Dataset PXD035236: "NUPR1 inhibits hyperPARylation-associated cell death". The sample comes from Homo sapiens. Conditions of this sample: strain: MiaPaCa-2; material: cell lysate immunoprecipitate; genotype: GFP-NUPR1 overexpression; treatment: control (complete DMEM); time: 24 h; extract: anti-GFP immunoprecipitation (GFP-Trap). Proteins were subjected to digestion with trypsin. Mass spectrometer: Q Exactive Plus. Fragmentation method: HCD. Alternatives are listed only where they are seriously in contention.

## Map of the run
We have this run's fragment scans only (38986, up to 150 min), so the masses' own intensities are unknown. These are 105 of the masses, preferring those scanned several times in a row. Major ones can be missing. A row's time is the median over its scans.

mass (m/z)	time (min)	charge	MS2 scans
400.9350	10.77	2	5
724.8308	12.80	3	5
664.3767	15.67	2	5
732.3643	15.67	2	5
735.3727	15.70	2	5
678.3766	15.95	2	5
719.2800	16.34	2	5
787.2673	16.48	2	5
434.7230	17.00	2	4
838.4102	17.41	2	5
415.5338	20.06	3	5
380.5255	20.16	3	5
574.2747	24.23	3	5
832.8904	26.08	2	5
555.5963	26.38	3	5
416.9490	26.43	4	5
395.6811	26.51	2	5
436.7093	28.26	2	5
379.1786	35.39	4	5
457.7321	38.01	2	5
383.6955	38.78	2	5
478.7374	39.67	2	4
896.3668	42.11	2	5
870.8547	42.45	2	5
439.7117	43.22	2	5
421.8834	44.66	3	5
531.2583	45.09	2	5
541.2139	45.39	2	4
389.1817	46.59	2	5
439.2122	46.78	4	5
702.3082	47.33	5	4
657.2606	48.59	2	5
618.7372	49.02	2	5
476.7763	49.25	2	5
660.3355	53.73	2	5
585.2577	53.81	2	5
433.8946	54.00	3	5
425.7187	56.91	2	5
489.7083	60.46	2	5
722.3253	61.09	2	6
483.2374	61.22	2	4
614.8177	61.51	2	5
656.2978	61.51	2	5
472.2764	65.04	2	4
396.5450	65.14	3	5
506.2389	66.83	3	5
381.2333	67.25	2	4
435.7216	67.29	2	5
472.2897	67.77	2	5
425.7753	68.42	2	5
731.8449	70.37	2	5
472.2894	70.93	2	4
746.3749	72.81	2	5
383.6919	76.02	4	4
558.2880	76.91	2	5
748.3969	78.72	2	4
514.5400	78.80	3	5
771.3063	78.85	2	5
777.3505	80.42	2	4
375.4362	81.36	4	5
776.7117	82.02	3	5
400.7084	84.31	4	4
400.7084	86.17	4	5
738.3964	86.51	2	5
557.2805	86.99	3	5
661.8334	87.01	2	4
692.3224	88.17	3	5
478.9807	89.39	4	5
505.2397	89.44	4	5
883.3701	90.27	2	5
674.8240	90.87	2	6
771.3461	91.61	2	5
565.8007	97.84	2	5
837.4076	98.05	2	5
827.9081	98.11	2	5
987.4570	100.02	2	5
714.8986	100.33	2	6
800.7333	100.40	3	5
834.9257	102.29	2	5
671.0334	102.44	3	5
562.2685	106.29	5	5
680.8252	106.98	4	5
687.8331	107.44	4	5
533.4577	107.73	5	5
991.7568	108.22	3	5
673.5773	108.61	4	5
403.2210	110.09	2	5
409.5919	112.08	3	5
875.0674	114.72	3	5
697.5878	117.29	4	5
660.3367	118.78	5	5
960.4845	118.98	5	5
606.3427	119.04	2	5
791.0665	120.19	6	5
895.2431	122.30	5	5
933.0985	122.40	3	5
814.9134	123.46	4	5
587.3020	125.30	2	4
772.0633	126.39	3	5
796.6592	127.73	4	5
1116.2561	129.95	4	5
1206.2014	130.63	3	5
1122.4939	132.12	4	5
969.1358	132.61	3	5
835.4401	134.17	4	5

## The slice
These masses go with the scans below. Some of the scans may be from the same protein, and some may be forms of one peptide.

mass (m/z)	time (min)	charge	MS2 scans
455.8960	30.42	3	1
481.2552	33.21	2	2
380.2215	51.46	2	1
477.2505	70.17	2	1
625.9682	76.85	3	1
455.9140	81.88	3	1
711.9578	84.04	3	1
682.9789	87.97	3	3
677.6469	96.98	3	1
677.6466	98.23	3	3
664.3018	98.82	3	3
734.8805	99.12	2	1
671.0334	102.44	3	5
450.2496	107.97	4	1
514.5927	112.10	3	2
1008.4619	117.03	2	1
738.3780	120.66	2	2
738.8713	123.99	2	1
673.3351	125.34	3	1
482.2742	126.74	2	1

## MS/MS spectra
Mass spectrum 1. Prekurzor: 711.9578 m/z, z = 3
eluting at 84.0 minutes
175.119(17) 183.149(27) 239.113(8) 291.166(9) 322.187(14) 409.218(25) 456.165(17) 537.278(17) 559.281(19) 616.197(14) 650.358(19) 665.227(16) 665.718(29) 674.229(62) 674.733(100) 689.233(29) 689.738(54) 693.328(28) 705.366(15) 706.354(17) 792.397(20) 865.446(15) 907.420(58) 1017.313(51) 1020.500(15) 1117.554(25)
Ion assignments: 291.166 (y3 +GSK), 693.328 (y6 +C[+57.0215]EI), 792.397 (y7 +V), 907.420 (y8 +D), 1020.500 (y9 +I), 1117.554 (y10 +P), 559.281 (y10++), 239.113 (b2 +HT), 456.165 (b4 +GC[+57.0215]), 616.197 (b5 +C[+57.0215]), 1017.313 (b9)
What it could be: {"HTGC[+57.0215]C[+57.0215]GDNDPIDVC[+57.0215]EIGSK": "99%"}

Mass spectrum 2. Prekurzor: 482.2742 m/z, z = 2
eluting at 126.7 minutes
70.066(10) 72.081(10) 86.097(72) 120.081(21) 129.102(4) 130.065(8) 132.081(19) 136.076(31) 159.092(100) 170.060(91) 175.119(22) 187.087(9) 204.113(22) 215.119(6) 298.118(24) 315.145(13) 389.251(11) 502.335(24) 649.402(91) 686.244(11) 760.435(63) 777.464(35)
Ion assignments: 175.119 (y1 +R), 389.251 (y3 +TL), 502.335 (y4 +L), 649.402 (y5 +F), 777.464 (y6 +Q), 315.145 (b2 +WQ), 760.435 (y6-NH3), 298.118 (b2-NH3), 86.097 (immonium L/I), 120.081 (immonium F), 159.092 (immonium W)
What it could be: {"WQFLTLR": "99%"}

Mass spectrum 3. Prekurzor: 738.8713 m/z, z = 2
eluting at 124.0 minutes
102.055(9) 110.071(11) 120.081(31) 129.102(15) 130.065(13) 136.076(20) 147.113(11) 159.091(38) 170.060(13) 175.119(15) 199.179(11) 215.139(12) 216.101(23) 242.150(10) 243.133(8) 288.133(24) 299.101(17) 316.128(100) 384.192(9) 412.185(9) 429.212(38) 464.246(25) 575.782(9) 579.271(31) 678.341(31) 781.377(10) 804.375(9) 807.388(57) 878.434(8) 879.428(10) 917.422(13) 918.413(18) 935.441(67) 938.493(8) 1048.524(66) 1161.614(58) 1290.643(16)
Ion assignments: 175.119 (y1 +R), 464.246 (y4 +TST), 579.271 (y5 +D), 678.341 (y6 +V), 807.388 (y7 +Q[+0.9840]), 935.441 (y8 +Q), 1048.524 (y9 +L), 1161.614 (y10 +L), 1290.643 (y11 +E), 316.128 (b2 +WE), 429.212 (b3 +L), 917.422 (y8-H2O), 918.413 (y8-NH3), 288.133 (a2), 215.139 (EL-CO internal), 242.150 (LQ internal), 243.133 (EL internal), 102.055 (immonium E), 159.091 (immonium W)
What it could be: {"WELLQQ[+0.9840]VDTSTR": "99%"}

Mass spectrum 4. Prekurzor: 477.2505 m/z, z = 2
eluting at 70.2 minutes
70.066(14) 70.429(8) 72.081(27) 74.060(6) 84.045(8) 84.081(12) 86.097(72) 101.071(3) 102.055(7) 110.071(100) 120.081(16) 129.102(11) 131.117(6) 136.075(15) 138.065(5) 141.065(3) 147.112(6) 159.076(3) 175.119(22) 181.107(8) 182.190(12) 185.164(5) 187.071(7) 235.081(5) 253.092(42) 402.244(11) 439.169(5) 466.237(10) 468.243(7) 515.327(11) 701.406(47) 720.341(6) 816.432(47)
Ion assignments: 175.119 (y1 +R), 402.244 (y3 +IN), 515.327 (y4 +I), 701.406 (y5 +W), 816.432 (y6 +D), 253.092 (b2 +HD), 439.169 (b3 +W), 235.081 (b2-H2O), 468.243 (p-H2O++), 86.097 (immonium L/I), 110.071 (immonium H)
What it could be: {"HDWIINR": "99%"}

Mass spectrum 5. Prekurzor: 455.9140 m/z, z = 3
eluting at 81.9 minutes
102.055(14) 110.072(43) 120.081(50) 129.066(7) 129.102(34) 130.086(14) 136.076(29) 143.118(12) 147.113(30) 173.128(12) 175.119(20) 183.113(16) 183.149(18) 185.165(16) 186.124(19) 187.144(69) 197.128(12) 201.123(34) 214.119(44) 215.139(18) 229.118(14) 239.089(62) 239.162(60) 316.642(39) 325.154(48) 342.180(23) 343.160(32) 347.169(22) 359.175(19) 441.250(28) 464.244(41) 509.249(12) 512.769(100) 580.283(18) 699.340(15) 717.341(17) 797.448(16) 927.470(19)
Ion assignments: 175.119 (y1 +R), 509.249 (y4 +YGN), 580.283 (y5 +A), 717.341 (y6 +H), 359.175 (y6++), 927.470 (y8 +PI), 464.244 (y8++), 512.769 (y9++ +P), 342.180 (y9+++), 229.118 (b2 +EV), 102.055 (a1), 201.123 (a2), 110.072 (immonium H), 136.076 (immonium Y)
What it could be: {"EVLPPIHAYGNR": "99%"}

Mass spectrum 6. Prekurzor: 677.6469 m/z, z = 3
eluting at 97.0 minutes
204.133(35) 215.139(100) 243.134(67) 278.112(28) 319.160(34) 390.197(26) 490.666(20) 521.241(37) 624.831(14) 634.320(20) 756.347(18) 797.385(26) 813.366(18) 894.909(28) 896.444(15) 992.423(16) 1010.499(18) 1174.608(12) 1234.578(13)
Ion assignments: 319.160 (y2 +D[+57.0215]K), 390.197 (y3 +A), 521.241 (y4 +M), 634.320 (y5 +I), 797.385 (y6 +Y), 896.444 (y7 +V), 1010.499 (y8 +N), 1234.578 (y10 +SH), 756.347 (y12++ +YN), 813.366 (y13++ +N), 894.909 (y14++ +Y), 243.134 (b2 +LE), 215.139 (a2), 278.112 (YN internal)
What it could be: {"LEYNYNSHNVYIMAD[+57.0215]K": "60%", "LEYNYNSHNVYIMADK[+57.0215]": "15%"}
Localization is not certain.

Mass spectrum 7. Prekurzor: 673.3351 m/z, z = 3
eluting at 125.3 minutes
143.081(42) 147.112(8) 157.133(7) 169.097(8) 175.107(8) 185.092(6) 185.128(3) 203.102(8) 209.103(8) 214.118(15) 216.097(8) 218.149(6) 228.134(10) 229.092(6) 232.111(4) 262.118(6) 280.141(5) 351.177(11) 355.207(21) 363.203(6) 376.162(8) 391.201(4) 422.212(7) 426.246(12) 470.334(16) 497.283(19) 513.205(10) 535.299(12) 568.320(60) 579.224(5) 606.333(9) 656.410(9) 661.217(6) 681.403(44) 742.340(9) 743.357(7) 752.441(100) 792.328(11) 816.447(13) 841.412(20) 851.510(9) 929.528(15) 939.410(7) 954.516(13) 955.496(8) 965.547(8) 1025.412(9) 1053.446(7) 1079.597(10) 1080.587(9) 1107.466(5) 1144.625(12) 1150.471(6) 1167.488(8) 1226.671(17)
Ion assignments: 147.112 (y1 +K), 218.149 (y2 +A), 355.207 (y3 +H), 426.246 (y4 +A), 497.283 (y5 +A), 568.320 (y6 +A), 681.403 (y7 +I), 752.441 (y8 +A), 851.510 (y9 +V), 965.547 (y10 +N), 1079.597 (y11 +N), 1226.671 (y12 +F), 143.081 (b2 +AA), 214.118 (b3 +A), 792.328 (b8), 939.410 (b9 +F), 1053.446 (b10 +N), 1167.488 (b11 +N), 1150.471 (b11-NH3), 157.133 (AI-CO internal), 185.128 (AI internal), 209.103 (AH internal), 229.092 (NN internal), 262.118 (FN internal), 280.141 (AAH internal), 351.177 (AAAH internal), 376.162 (FNN internal)
What it could be: {"AAAN[+0.9840]GFC[+57.0215]VFNNVAIAAAHAK": "95%"}

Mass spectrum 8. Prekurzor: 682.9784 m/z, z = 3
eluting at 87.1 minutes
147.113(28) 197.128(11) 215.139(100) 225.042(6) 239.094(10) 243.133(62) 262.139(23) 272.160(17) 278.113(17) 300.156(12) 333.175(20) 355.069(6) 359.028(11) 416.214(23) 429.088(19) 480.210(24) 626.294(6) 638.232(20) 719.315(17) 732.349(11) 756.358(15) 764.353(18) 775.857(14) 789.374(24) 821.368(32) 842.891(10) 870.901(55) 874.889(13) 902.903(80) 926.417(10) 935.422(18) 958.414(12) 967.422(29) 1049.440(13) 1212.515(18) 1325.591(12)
Ion assignments: 147.113 (y1 +K), 262.139 (y2 +D), 333.175 (y3 +A), 480.210 (y4 +M[+15.9949]), 756.358 (y6 +YI), 764.353 (y12++), 821.368 (y13++ +N), 902.903 (y14++ +Y), 967.422 (y15++ +E), 243.133 (b2 +LE), 416.214 (y4-CH4SO), 732.349 (y12-CH4SO++), 789.374 (y13-CH4SO++), 870.901 (y14-CH4SO++), 935.422 (y15-CH4SO++), 958.414 (y15-H2O++), 719.315 (b11-NH3++), 775.857 (b12-NH3++), 215.139 (a2), 278.113 (YN internal)
What it could be: {"LEYNYNSH[+57.0215]NVYIM[+15.9949]ADK": "65%"}

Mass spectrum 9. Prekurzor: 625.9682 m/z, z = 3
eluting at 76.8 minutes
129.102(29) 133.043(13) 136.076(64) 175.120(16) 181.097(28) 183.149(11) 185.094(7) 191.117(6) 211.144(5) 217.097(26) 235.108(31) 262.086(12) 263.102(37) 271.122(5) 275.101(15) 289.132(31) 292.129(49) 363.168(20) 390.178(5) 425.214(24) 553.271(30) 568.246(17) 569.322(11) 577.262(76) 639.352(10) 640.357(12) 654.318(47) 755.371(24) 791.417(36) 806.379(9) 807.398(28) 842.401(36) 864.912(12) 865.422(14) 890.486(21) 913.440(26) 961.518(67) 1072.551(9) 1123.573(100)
Ion assignments: 175.120 (y1 +R), 425.214 (y3 +YS), 553.271 (y4 +Q), 654.318 (y5 +T), 755.371 (y6 +T), 842.401 (y7 +S), 913.440 (y8 +A), 1123.573 (y10 +PL), 807.398 (y14++), 864.912 (y15++ +D), 263.102 (b2 +FD), 235.108 (a2), 183.149 (PL-CO internal), 211.144 (PL internal), 262.086 (TC[+57.0215] internal), 289.132 (C[+57.0215]K internal), 292.129 (QY internal), 390.178 (TC[+57.0215]K internal), 133.043 (immonium C(cam)), 136.076 (immonium Y), 865.422 (y15++ isotope)
What it could be: {"FDTTC[+57.0215]KPLASTTQYSR": "99%"}

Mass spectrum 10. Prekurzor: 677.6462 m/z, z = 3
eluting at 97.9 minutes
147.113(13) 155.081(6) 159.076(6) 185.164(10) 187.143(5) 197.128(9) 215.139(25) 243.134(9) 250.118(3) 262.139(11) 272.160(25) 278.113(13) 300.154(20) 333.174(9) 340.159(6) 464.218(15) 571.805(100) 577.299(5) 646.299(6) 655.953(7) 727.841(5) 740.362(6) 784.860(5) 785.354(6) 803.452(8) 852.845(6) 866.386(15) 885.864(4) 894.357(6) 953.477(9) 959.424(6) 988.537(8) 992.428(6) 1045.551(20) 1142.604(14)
Ion assignments: 147.113 (y1 +K), 262.139 (y2 +D), 333.174 (y3 +A), 464.218 (y4 +M), 577.299 (y5 +I), 740.362 (y6 +Y), 953.477 (y8 +NV), 727.841 (y12++), 784.860 (y13++ +N), 866.386 (y14++ +Y), 959.424 (y15++ +E[+57.0215]), 300.154 (b2 +LE[+57.0215]), 272.160 (a2)
What it could be: {"LE[+57.0215]YNYNSHNVYIMADK": "80%", "[+57.0215]-LEYNYNSHNVYIMADK": "5%"}
Localization is not certain.

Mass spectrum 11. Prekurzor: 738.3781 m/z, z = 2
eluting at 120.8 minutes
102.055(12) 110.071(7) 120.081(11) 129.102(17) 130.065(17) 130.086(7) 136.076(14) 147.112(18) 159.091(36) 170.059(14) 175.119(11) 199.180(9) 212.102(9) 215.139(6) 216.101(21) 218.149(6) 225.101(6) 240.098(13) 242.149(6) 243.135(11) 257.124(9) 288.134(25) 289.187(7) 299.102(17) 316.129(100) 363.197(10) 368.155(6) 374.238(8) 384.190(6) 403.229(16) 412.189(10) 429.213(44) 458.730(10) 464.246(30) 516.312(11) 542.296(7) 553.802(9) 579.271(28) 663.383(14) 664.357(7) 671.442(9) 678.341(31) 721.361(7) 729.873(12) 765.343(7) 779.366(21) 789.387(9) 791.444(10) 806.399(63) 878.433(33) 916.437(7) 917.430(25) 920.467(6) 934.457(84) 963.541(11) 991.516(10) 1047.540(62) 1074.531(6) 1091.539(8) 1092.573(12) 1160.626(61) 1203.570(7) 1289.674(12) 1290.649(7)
Compared with scan 3, the neutral mass is about 0.99 Da lighter. The peaks in common include that scan's b2, b3, y1, y4, y5 and y6. Shifted by that mass: scan 3's y7 to 806.399, y8 to 934.457, y9 to 1047.540, y10 to 1160.626, y11 to 1289.674.
Ion assignments: 175.119 (y1 +R), 363.197 (y3 +ST), 464.246 (y4 +T), 579.271 (y5 +D), 678.341 (y6 +V), 806.399 (y7 +Q), 934.457 (y8 +Q), 1047.540 (y9 +L), 1160.626 (y10 +L), 1289.674 (y11 +E), 316.129 (b2 +WE), 429.213 (b3 +L), 542.296 (b4 +L), 917.430 (y8-NH3), 458.730 (y8-H2O++), 288.134 (a2), 215.139 (EL-CO internal), 242.149 (LQ internal), 243.135 (EL internal), 257.124 (QQ internal), 102.055 (immonium E), 159.091 (immonium W)
What it could be: {"WELLQQVDTSTR": "99%"}

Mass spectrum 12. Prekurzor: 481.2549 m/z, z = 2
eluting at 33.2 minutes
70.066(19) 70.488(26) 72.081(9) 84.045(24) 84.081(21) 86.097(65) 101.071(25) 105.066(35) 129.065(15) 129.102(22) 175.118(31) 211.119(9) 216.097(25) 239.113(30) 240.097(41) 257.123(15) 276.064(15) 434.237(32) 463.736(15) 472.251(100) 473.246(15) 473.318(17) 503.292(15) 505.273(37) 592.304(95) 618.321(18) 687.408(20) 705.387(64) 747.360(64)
Ion assignments: 175.118 (y1 +R), 434.237 (y4 +ATS), 505.273 (y5 +A), 592.304 (y6 +S), 705.387 (y7 +L), 257.123 (b2 +QQ), 239.113 (b2-H2O), 240.097 (b2-NH3), 101.071 (a1), 472.251 (p-H2O++), 84.045 (immonium Q-NH3), 86.097 (immonium L/I)
What it could be: {"QQLSAATSR": "99%"}

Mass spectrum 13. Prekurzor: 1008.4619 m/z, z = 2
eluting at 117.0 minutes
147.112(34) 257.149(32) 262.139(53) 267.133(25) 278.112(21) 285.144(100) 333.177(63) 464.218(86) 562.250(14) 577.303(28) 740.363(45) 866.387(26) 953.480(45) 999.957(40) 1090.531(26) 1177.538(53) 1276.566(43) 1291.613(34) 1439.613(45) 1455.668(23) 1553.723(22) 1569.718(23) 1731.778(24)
Ion assignments: 147.112 (y1 +K), 262.139 (y2 +D), 333.177 (y3 +A), 464.218 (y4 +M), 577.303 (y5 +I), 740.363 (y6 +Y), 953.480 (y8 +NV), 1090.531 (y9 +H), 1291.613 (y11 +NS), 1731.778 (y14 +YNY), 866.387 (y14++), 285.144 (b2 +[+42.0106]-LE), 562.250 (b4 +YN), 1276.566 (b10), 1439.613 (b11 +Y), 267.133 (b2-H2O), 257.149 (a2), 999.957 (p-NH3++), 278.112 (YN internal)
What it could be: {"[+42.0106]-LEYNYNSHNVYIMADK": "80%"}

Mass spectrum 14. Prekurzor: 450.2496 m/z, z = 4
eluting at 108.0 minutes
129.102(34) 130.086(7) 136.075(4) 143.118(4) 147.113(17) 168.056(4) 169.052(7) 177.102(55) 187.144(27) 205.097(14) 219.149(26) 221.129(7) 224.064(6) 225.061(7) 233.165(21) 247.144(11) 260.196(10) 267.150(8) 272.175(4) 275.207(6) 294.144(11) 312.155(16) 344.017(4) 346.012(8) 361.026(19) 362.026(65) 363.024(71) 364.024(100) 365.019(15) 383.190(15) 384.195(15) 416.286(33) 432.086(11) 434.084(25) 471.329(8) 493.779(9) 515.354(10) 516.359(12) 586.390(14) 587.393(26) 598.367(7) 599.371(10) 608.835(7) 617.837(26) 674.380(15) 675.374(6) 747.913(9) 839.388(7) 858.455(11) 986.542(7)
Ion assignments: 147.113 (y1 +K), 275.207 (y2 +K), 471.329 (y4 +PV), 858.455 (y7 +EEE), 986.542 (y8 +K), 493.779 (y8++), 617.837 (y10++ +TF), 674.380 (y11++ +I), 747.913 (y12++ +F), 205.097 (b2 +GF), 129.102 (y1-H2O), 130.086 (y1-NH3), 608.835 (y10-H2O++), 177.102 (a2)
What it could be: {"GFVFITFKEEEPVKK": "99%"}

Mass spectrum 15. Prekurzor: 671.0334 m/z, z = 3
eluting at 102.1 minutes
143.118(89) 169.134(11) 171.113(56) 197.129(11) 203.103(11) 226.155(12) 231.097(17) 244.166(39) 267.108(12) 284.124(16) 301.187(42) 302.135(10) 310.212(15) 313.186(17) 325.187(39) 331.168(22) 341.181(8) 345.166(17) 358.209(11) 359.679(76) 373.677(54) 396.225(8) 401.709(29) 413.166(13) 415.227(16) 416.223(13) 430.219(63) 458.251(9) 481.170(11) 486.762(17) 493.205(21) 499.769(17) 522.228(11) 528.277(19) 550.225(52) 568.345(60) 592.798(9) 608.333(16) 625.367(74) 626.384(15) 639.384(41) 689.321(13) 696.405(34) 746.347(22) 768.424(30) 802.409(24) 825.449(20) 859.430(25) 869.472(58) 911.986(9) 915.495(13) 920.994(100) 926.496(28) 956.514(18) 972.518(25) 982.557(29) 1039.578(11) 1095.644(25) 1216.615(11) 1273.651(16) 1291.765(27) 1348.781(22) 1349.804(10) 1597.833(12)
Ion assignments: 244.166 (y2 +PK), 358.209 (y3 +N), 568.345 (y5 +PL), 639.384 (y6 +A), 825.449 (y7 +E[+57.0215]), 926.496 (y8 +T), 1039.578 (y9 +L), 920.994 (y16++), 956.514 (y17++ +A), 171.113 (b2 +VA), 746.347 (b7), 373.677 (b7++), 859.430 (b8 +I), 430.219 (b8++), 972.518 (b9 +L), 486.762 (b9++), 226.155 (y2-H2O), 341.181 (y3-NH3), 911.986 (y16-H2O++), 143.118 (a2), 267.108 (EH internal), 284.124 (APD internal), 325.187 (PLN internal), 396.225 (APLN internal), 413.166 (APDE internal), 689.321 (PDEHPI internal)
What it could be: {"VAPDEHPILLTE[+57.0215]APLNPK": "55%"}

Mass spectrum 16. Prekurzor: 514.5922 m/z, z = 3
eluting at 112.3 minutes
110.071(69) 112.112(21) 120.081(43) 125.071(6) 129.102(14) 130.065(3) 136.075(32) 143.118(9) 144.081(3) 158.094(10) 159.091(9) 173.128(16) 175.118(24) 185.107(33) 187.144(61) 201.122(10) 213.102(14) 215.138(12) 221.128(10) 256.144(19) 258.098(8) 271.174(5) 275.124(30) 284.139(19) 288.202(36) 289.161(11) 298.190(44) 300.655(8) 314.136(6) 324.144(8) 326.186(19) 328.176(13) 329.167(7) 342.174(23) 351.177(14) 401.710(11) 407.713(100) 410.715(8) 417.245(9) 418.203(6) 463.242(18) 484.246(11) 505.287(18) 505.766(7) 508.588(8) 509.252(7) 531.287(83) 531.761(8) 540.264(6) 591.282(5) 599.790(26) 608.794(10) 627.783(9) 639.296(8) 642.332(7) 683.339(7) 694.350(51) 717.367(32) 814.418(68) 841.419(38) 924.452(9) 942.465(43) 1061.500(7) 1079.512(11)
Ion assignments: 175.118 (y1 +R), 288.202 (y2 +L), 417.245 (y3 +E), 531.287 (y4 +N), 694.350 (y5 +Y), 841.419 (y6 +F), 942.465 (y7 +T), 540.264 (y8++ +H), 351.177 (b5++), 627.783 (b9++), 158.094 (y1-NH3), 271.174 (y2-NH3), 924.452 (y7-H2O), 508.588 (p-H2O+++), 110.071 (immonium H), 120.081 (immonium F), 136.075 (immonium Y), 159.091 (immonium W)
What it could be: {"IWYHTFYNELR": "90%"}

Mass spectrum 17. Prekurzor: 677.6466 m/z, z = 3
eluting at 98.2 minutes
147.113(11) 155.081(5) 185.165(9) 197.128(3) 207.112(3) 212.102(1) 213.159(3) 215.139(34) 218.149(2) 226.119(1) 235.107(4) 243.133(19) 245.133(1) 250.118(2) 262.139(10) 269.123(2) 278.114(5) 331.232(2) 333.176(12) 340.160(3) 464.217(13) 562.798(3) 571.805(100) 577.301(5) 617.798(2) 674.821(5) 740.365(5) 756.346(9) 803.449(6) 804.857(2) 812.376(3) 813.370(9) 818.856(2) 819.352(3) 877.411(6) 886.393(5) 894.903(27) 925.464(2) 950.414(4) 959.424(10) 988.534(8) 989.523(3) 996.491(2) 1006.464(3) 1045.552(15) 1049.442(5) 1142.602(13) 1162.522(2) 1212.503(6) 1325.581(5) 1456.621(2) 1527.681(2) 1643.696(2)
Ion assignments: 147.113 (y1 +K), 262.139 (y2 +D), 333.176 (y3 +A), 464.217 (y4 +M), 577.301 (y5 +I), 740.365 (y6 +Y), 617.798 (y10++), 674.821 (y11++ +N), 756.346 (y12++ +Y), 813.370 (y13++ +N), 894.903 (y14++ +Y), 959.424 (y15++ +E), 243.133 (b2 +LE), 804.857 (y13-NH3++), 886.393 (y14-NH3++), 950.414 (y15-H2O++), 215.139 (a2), 245.133 (IM internal), 250.118 (YN-CO internal), 278.114 (YN internal)
What it could be: {"LEYNYNSH[+57.0215]NVYIMADK": "70%"}

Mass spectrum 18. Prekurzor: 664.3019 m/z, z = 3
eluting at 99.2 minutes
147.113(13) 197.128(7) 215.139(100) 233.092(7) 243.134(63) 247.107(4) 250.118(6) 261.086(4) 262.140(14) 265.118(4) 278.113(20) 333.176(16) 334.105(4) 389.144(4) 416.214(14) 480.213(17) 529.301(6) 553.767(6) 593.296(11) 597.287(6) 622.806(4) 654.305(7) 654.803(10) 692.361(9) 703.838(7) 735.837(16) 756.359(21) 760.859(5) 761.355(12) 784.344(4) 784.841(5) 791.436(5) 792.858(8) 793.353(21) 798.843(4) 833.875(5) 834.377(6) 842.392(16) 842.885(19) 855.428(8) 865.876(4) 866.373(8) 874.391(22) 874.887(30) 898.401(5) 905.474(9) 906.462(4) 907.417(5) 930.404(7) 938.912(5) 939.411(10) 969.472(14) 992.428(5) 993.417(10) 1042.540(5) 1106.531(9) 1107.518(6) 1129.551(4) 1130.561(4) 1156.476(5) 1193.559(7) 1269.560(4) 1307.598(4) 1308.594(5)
Ion assignments: 147.113 (y1 +K), 262.140 (y2 +D), 333.176 (y3 +A), 480.213 (y4 +M[+15.9949]), 593.296 (y5 +I), 756.359 (y6 +Y), 855.428 (y7 +V), 969.472 (y8 +N), 1106.531 (y9 +H), 553.767 (y9++), 1193.559 (y10 +S), 597.287 (y10++), 1307.598 (y11 +N), 654.305 (y11++), 735.837 (y12++ +Y), 792.858 (y13++ +N), 874.391 (y14++ +Y), 938.912 (y15++ +E), 243.134 (b2 +LE), 416.214 (y4-CH4SO), 529.301 (y5-CH4SO), 692.361 (y6-CH4SO), 905.474 (y8-CH4SO), 703.838 (y12-CH4SO++), 760.859 (y13-CH4SO++), 784.344 (y13-NH3++), 842.392 (y14-CH4SO++), 865.876 (y14-NH3++), 930.404 (y15-NH3++), 866.373 (b7-H2O), 215.139 (a2), 250.118 (YN-CO internal), 278.113 (YN internal), 334.105 (M[+15.9949]AD internal), 654.803 (y11++ isotope), 761.355 (y13-CH4SO++ isotope), 784.841 (y13-NH3++ isotope), 793.353 (y13++ isotope), 874.887 (y14++ isotope), 939.411 (y15++ isotope), 1308.594 (y11 isotope)
What it could be: {"LEYNYNSHNVYIM[+15.9949]ADK selected as M+1": "60%", "LEYN[+0.9840]YNSHNVYIM[+15.9949]ADK": "25%"}
A deamidated peptide is hard to tell from a heavier isotope of the unmodified one.

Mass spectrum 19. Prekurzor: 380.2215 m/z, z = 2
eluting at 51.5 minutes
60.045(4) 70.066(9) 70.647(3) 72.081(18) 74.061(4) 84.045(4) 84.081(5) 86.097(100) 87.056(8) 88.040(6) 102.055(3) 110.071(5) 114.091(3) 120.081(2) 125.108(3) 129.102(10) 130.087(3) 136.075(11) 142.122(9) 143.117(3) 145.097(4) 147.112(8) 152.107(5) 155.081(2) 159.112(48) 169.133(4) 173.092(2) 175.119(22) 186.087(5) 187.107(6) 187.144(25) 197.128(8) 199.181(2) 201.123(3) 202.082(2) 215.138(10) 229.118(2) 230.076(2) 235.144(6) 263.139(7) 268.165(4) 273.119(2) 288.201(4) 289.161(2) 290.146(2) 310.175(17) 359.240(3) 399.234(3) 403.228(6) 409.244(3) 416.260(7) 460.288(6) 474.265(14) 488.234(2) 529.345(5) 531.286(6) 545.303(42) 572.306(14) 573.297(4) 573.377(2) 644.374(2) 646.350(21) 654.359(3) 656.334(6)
Ion assignments: 175.119 (y1 +R), 290.146 (y2 +D), 403.228 (y3 +L), 474.265 (y4 +A), 545.303 (y5 +A), 646.350 (y6 +T), 215.138 (b2 +LT), 273.119 (y2-NH3), 197.128 (b2-H2O), 268.165 (b3-H2O), 187.144 (a2), 145.097 (TA-CO internal), 155.081 (TA-H2O internal), 173.092 (TA internal), 201.123 (LD-CO internal), 229.118 (LD internal), 74.061 (immonium T), 86.097 (immonium L/I), 88.040 (immonium D)
What it could be: {"LTAALDR": "98%"}

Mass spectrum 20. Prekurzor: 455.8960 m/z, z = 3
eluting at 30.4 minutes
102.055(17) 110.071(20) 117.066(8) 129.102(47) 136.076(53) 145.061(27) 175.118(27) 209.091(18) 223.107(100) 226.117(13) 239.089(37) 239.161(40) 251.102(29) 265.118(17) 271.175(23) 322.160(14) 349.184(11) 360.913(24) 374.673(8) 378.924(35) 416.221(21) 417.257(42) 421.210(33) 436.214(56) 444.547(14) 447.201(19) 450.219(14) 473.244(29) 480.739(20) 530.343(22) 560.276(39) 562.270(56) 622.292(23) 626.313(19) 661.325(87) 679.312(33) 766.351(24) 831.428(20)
Ion assignments: 175.118 (y1 +R), 417.257 (y3 +NK), 530.343 (y4 +I), 831.428 (y6 +D[+57.0215]E), 416.221 (y6++), 480.739 (y7++ +E), 562.270 (y8++ +Y), 626.313 (y9++ +K), 226.117 (b2-NH3), 450.219 (p-NH3+++), 102.055 (immonium E), 136.076 (immonium Y)
What it could be: {"NKYED[+57.0215]EINKR": "40%", "NKYEDE[+57.0215]INKR": "35%"}
Localization is not certain.

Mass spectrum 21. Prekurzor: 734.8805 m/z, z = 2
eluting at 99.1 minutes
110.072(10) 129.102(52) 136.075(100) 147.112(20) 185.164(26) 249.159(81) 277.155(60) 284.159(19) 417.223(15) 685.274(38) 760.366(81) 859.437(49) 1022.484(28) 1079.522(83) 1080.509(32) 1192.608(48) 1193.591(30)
Ion assignments: 417.223 (y4), 760.366 (y7 +SQQ), 859.437 (y8 +V), 1079.522 (y10 +GY), 1192.608 (y11 +L), 277.155 (b2 +YL), 249.159 (a2), 136.075 (immonium Y)
What it could be: {"YLLGYVSQQGGQR": "99%"}

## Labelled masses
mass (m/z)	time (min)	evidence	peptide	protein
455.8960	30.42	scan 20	NKYED[+57.0215]EINKR (only a guess)	KRT1 (or a close relative), a contaminant, if the peptide is right
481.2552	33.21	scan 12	QQLSAATSR	CEP55
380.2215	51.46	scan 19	LTAALDR	HDAC10 (or a close relative)
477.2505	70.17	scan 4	HDWIINR	HCCS
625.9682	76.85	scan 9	FDTTC[+57.0215]KPLASTTQYSR	MYOF
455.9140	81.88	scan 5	EVLPPIHAYGNR	FEM1B
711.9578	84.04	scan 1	HTGC[+57.0215]C[+57.0215]GDNDPIDVC[+57.0215]EIGSK	PPA1
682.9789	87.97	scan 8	LEYNYNSH[+57.0215]NVYIM[+15.9949]ADK (uncertain)	GFP, if the peptide is right
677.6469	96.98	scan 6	LEYNYNSHNVYIMAD[+57.0215]K (uncertain)	GFP, if the peptide is right
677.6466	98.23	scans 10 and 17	LE[+57.0215]YNYNSHNVYIMADK (site uncertain)	GFP
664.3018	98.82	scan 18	LEYNYNSHNVYIM[+15.9949]ADK selected as M+1 (uncertain)	GFP
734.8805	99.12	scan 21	YLLGYVSQQGGQR	FEM1B
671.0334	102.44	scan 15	VAPDEHPILLTE[+57.0215]APLNPK (uncertain)	ACTBL2, if the peptide is right
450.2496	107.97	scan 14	GFVFITFKEEEPVKK	HNRNPAB
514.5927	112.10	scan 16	IWYHTFYNELR	ACTBL2
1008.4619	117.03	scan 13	[+42.0106]-LEYNYNSHNVYIMADK (uncertain)	GFP, if the peptide is right
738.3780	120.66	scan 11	WELLQQVDTSTR	KRT1 (or a close relative), a contaminant
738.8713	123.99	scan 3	WELLQQ[+0.9840]VDTSTR	KRT1 (or a close relative), a contaminant
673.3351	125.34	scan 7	AAAN[+0.9840]GFC[+57.0215]VFNNVAIAAAHAK	HDAC10
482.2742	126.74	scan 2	WQFLTLR	LARS1

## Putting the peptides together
- Scans 5 and 21: 2 peptides of Protein fem-1 homolog B (FEM1B, Q9UK73). These scans cover residues 34-46 and 294-305 of its 627 residues.
- Scans 7 and 19: 2 peptides of Polyamine deacetylase HDAC10 (HDAC10, Q969S8). These scans cover residues 31-37 and 139-158 of its 669 residues. 1 of the peptides could also come from a close relative.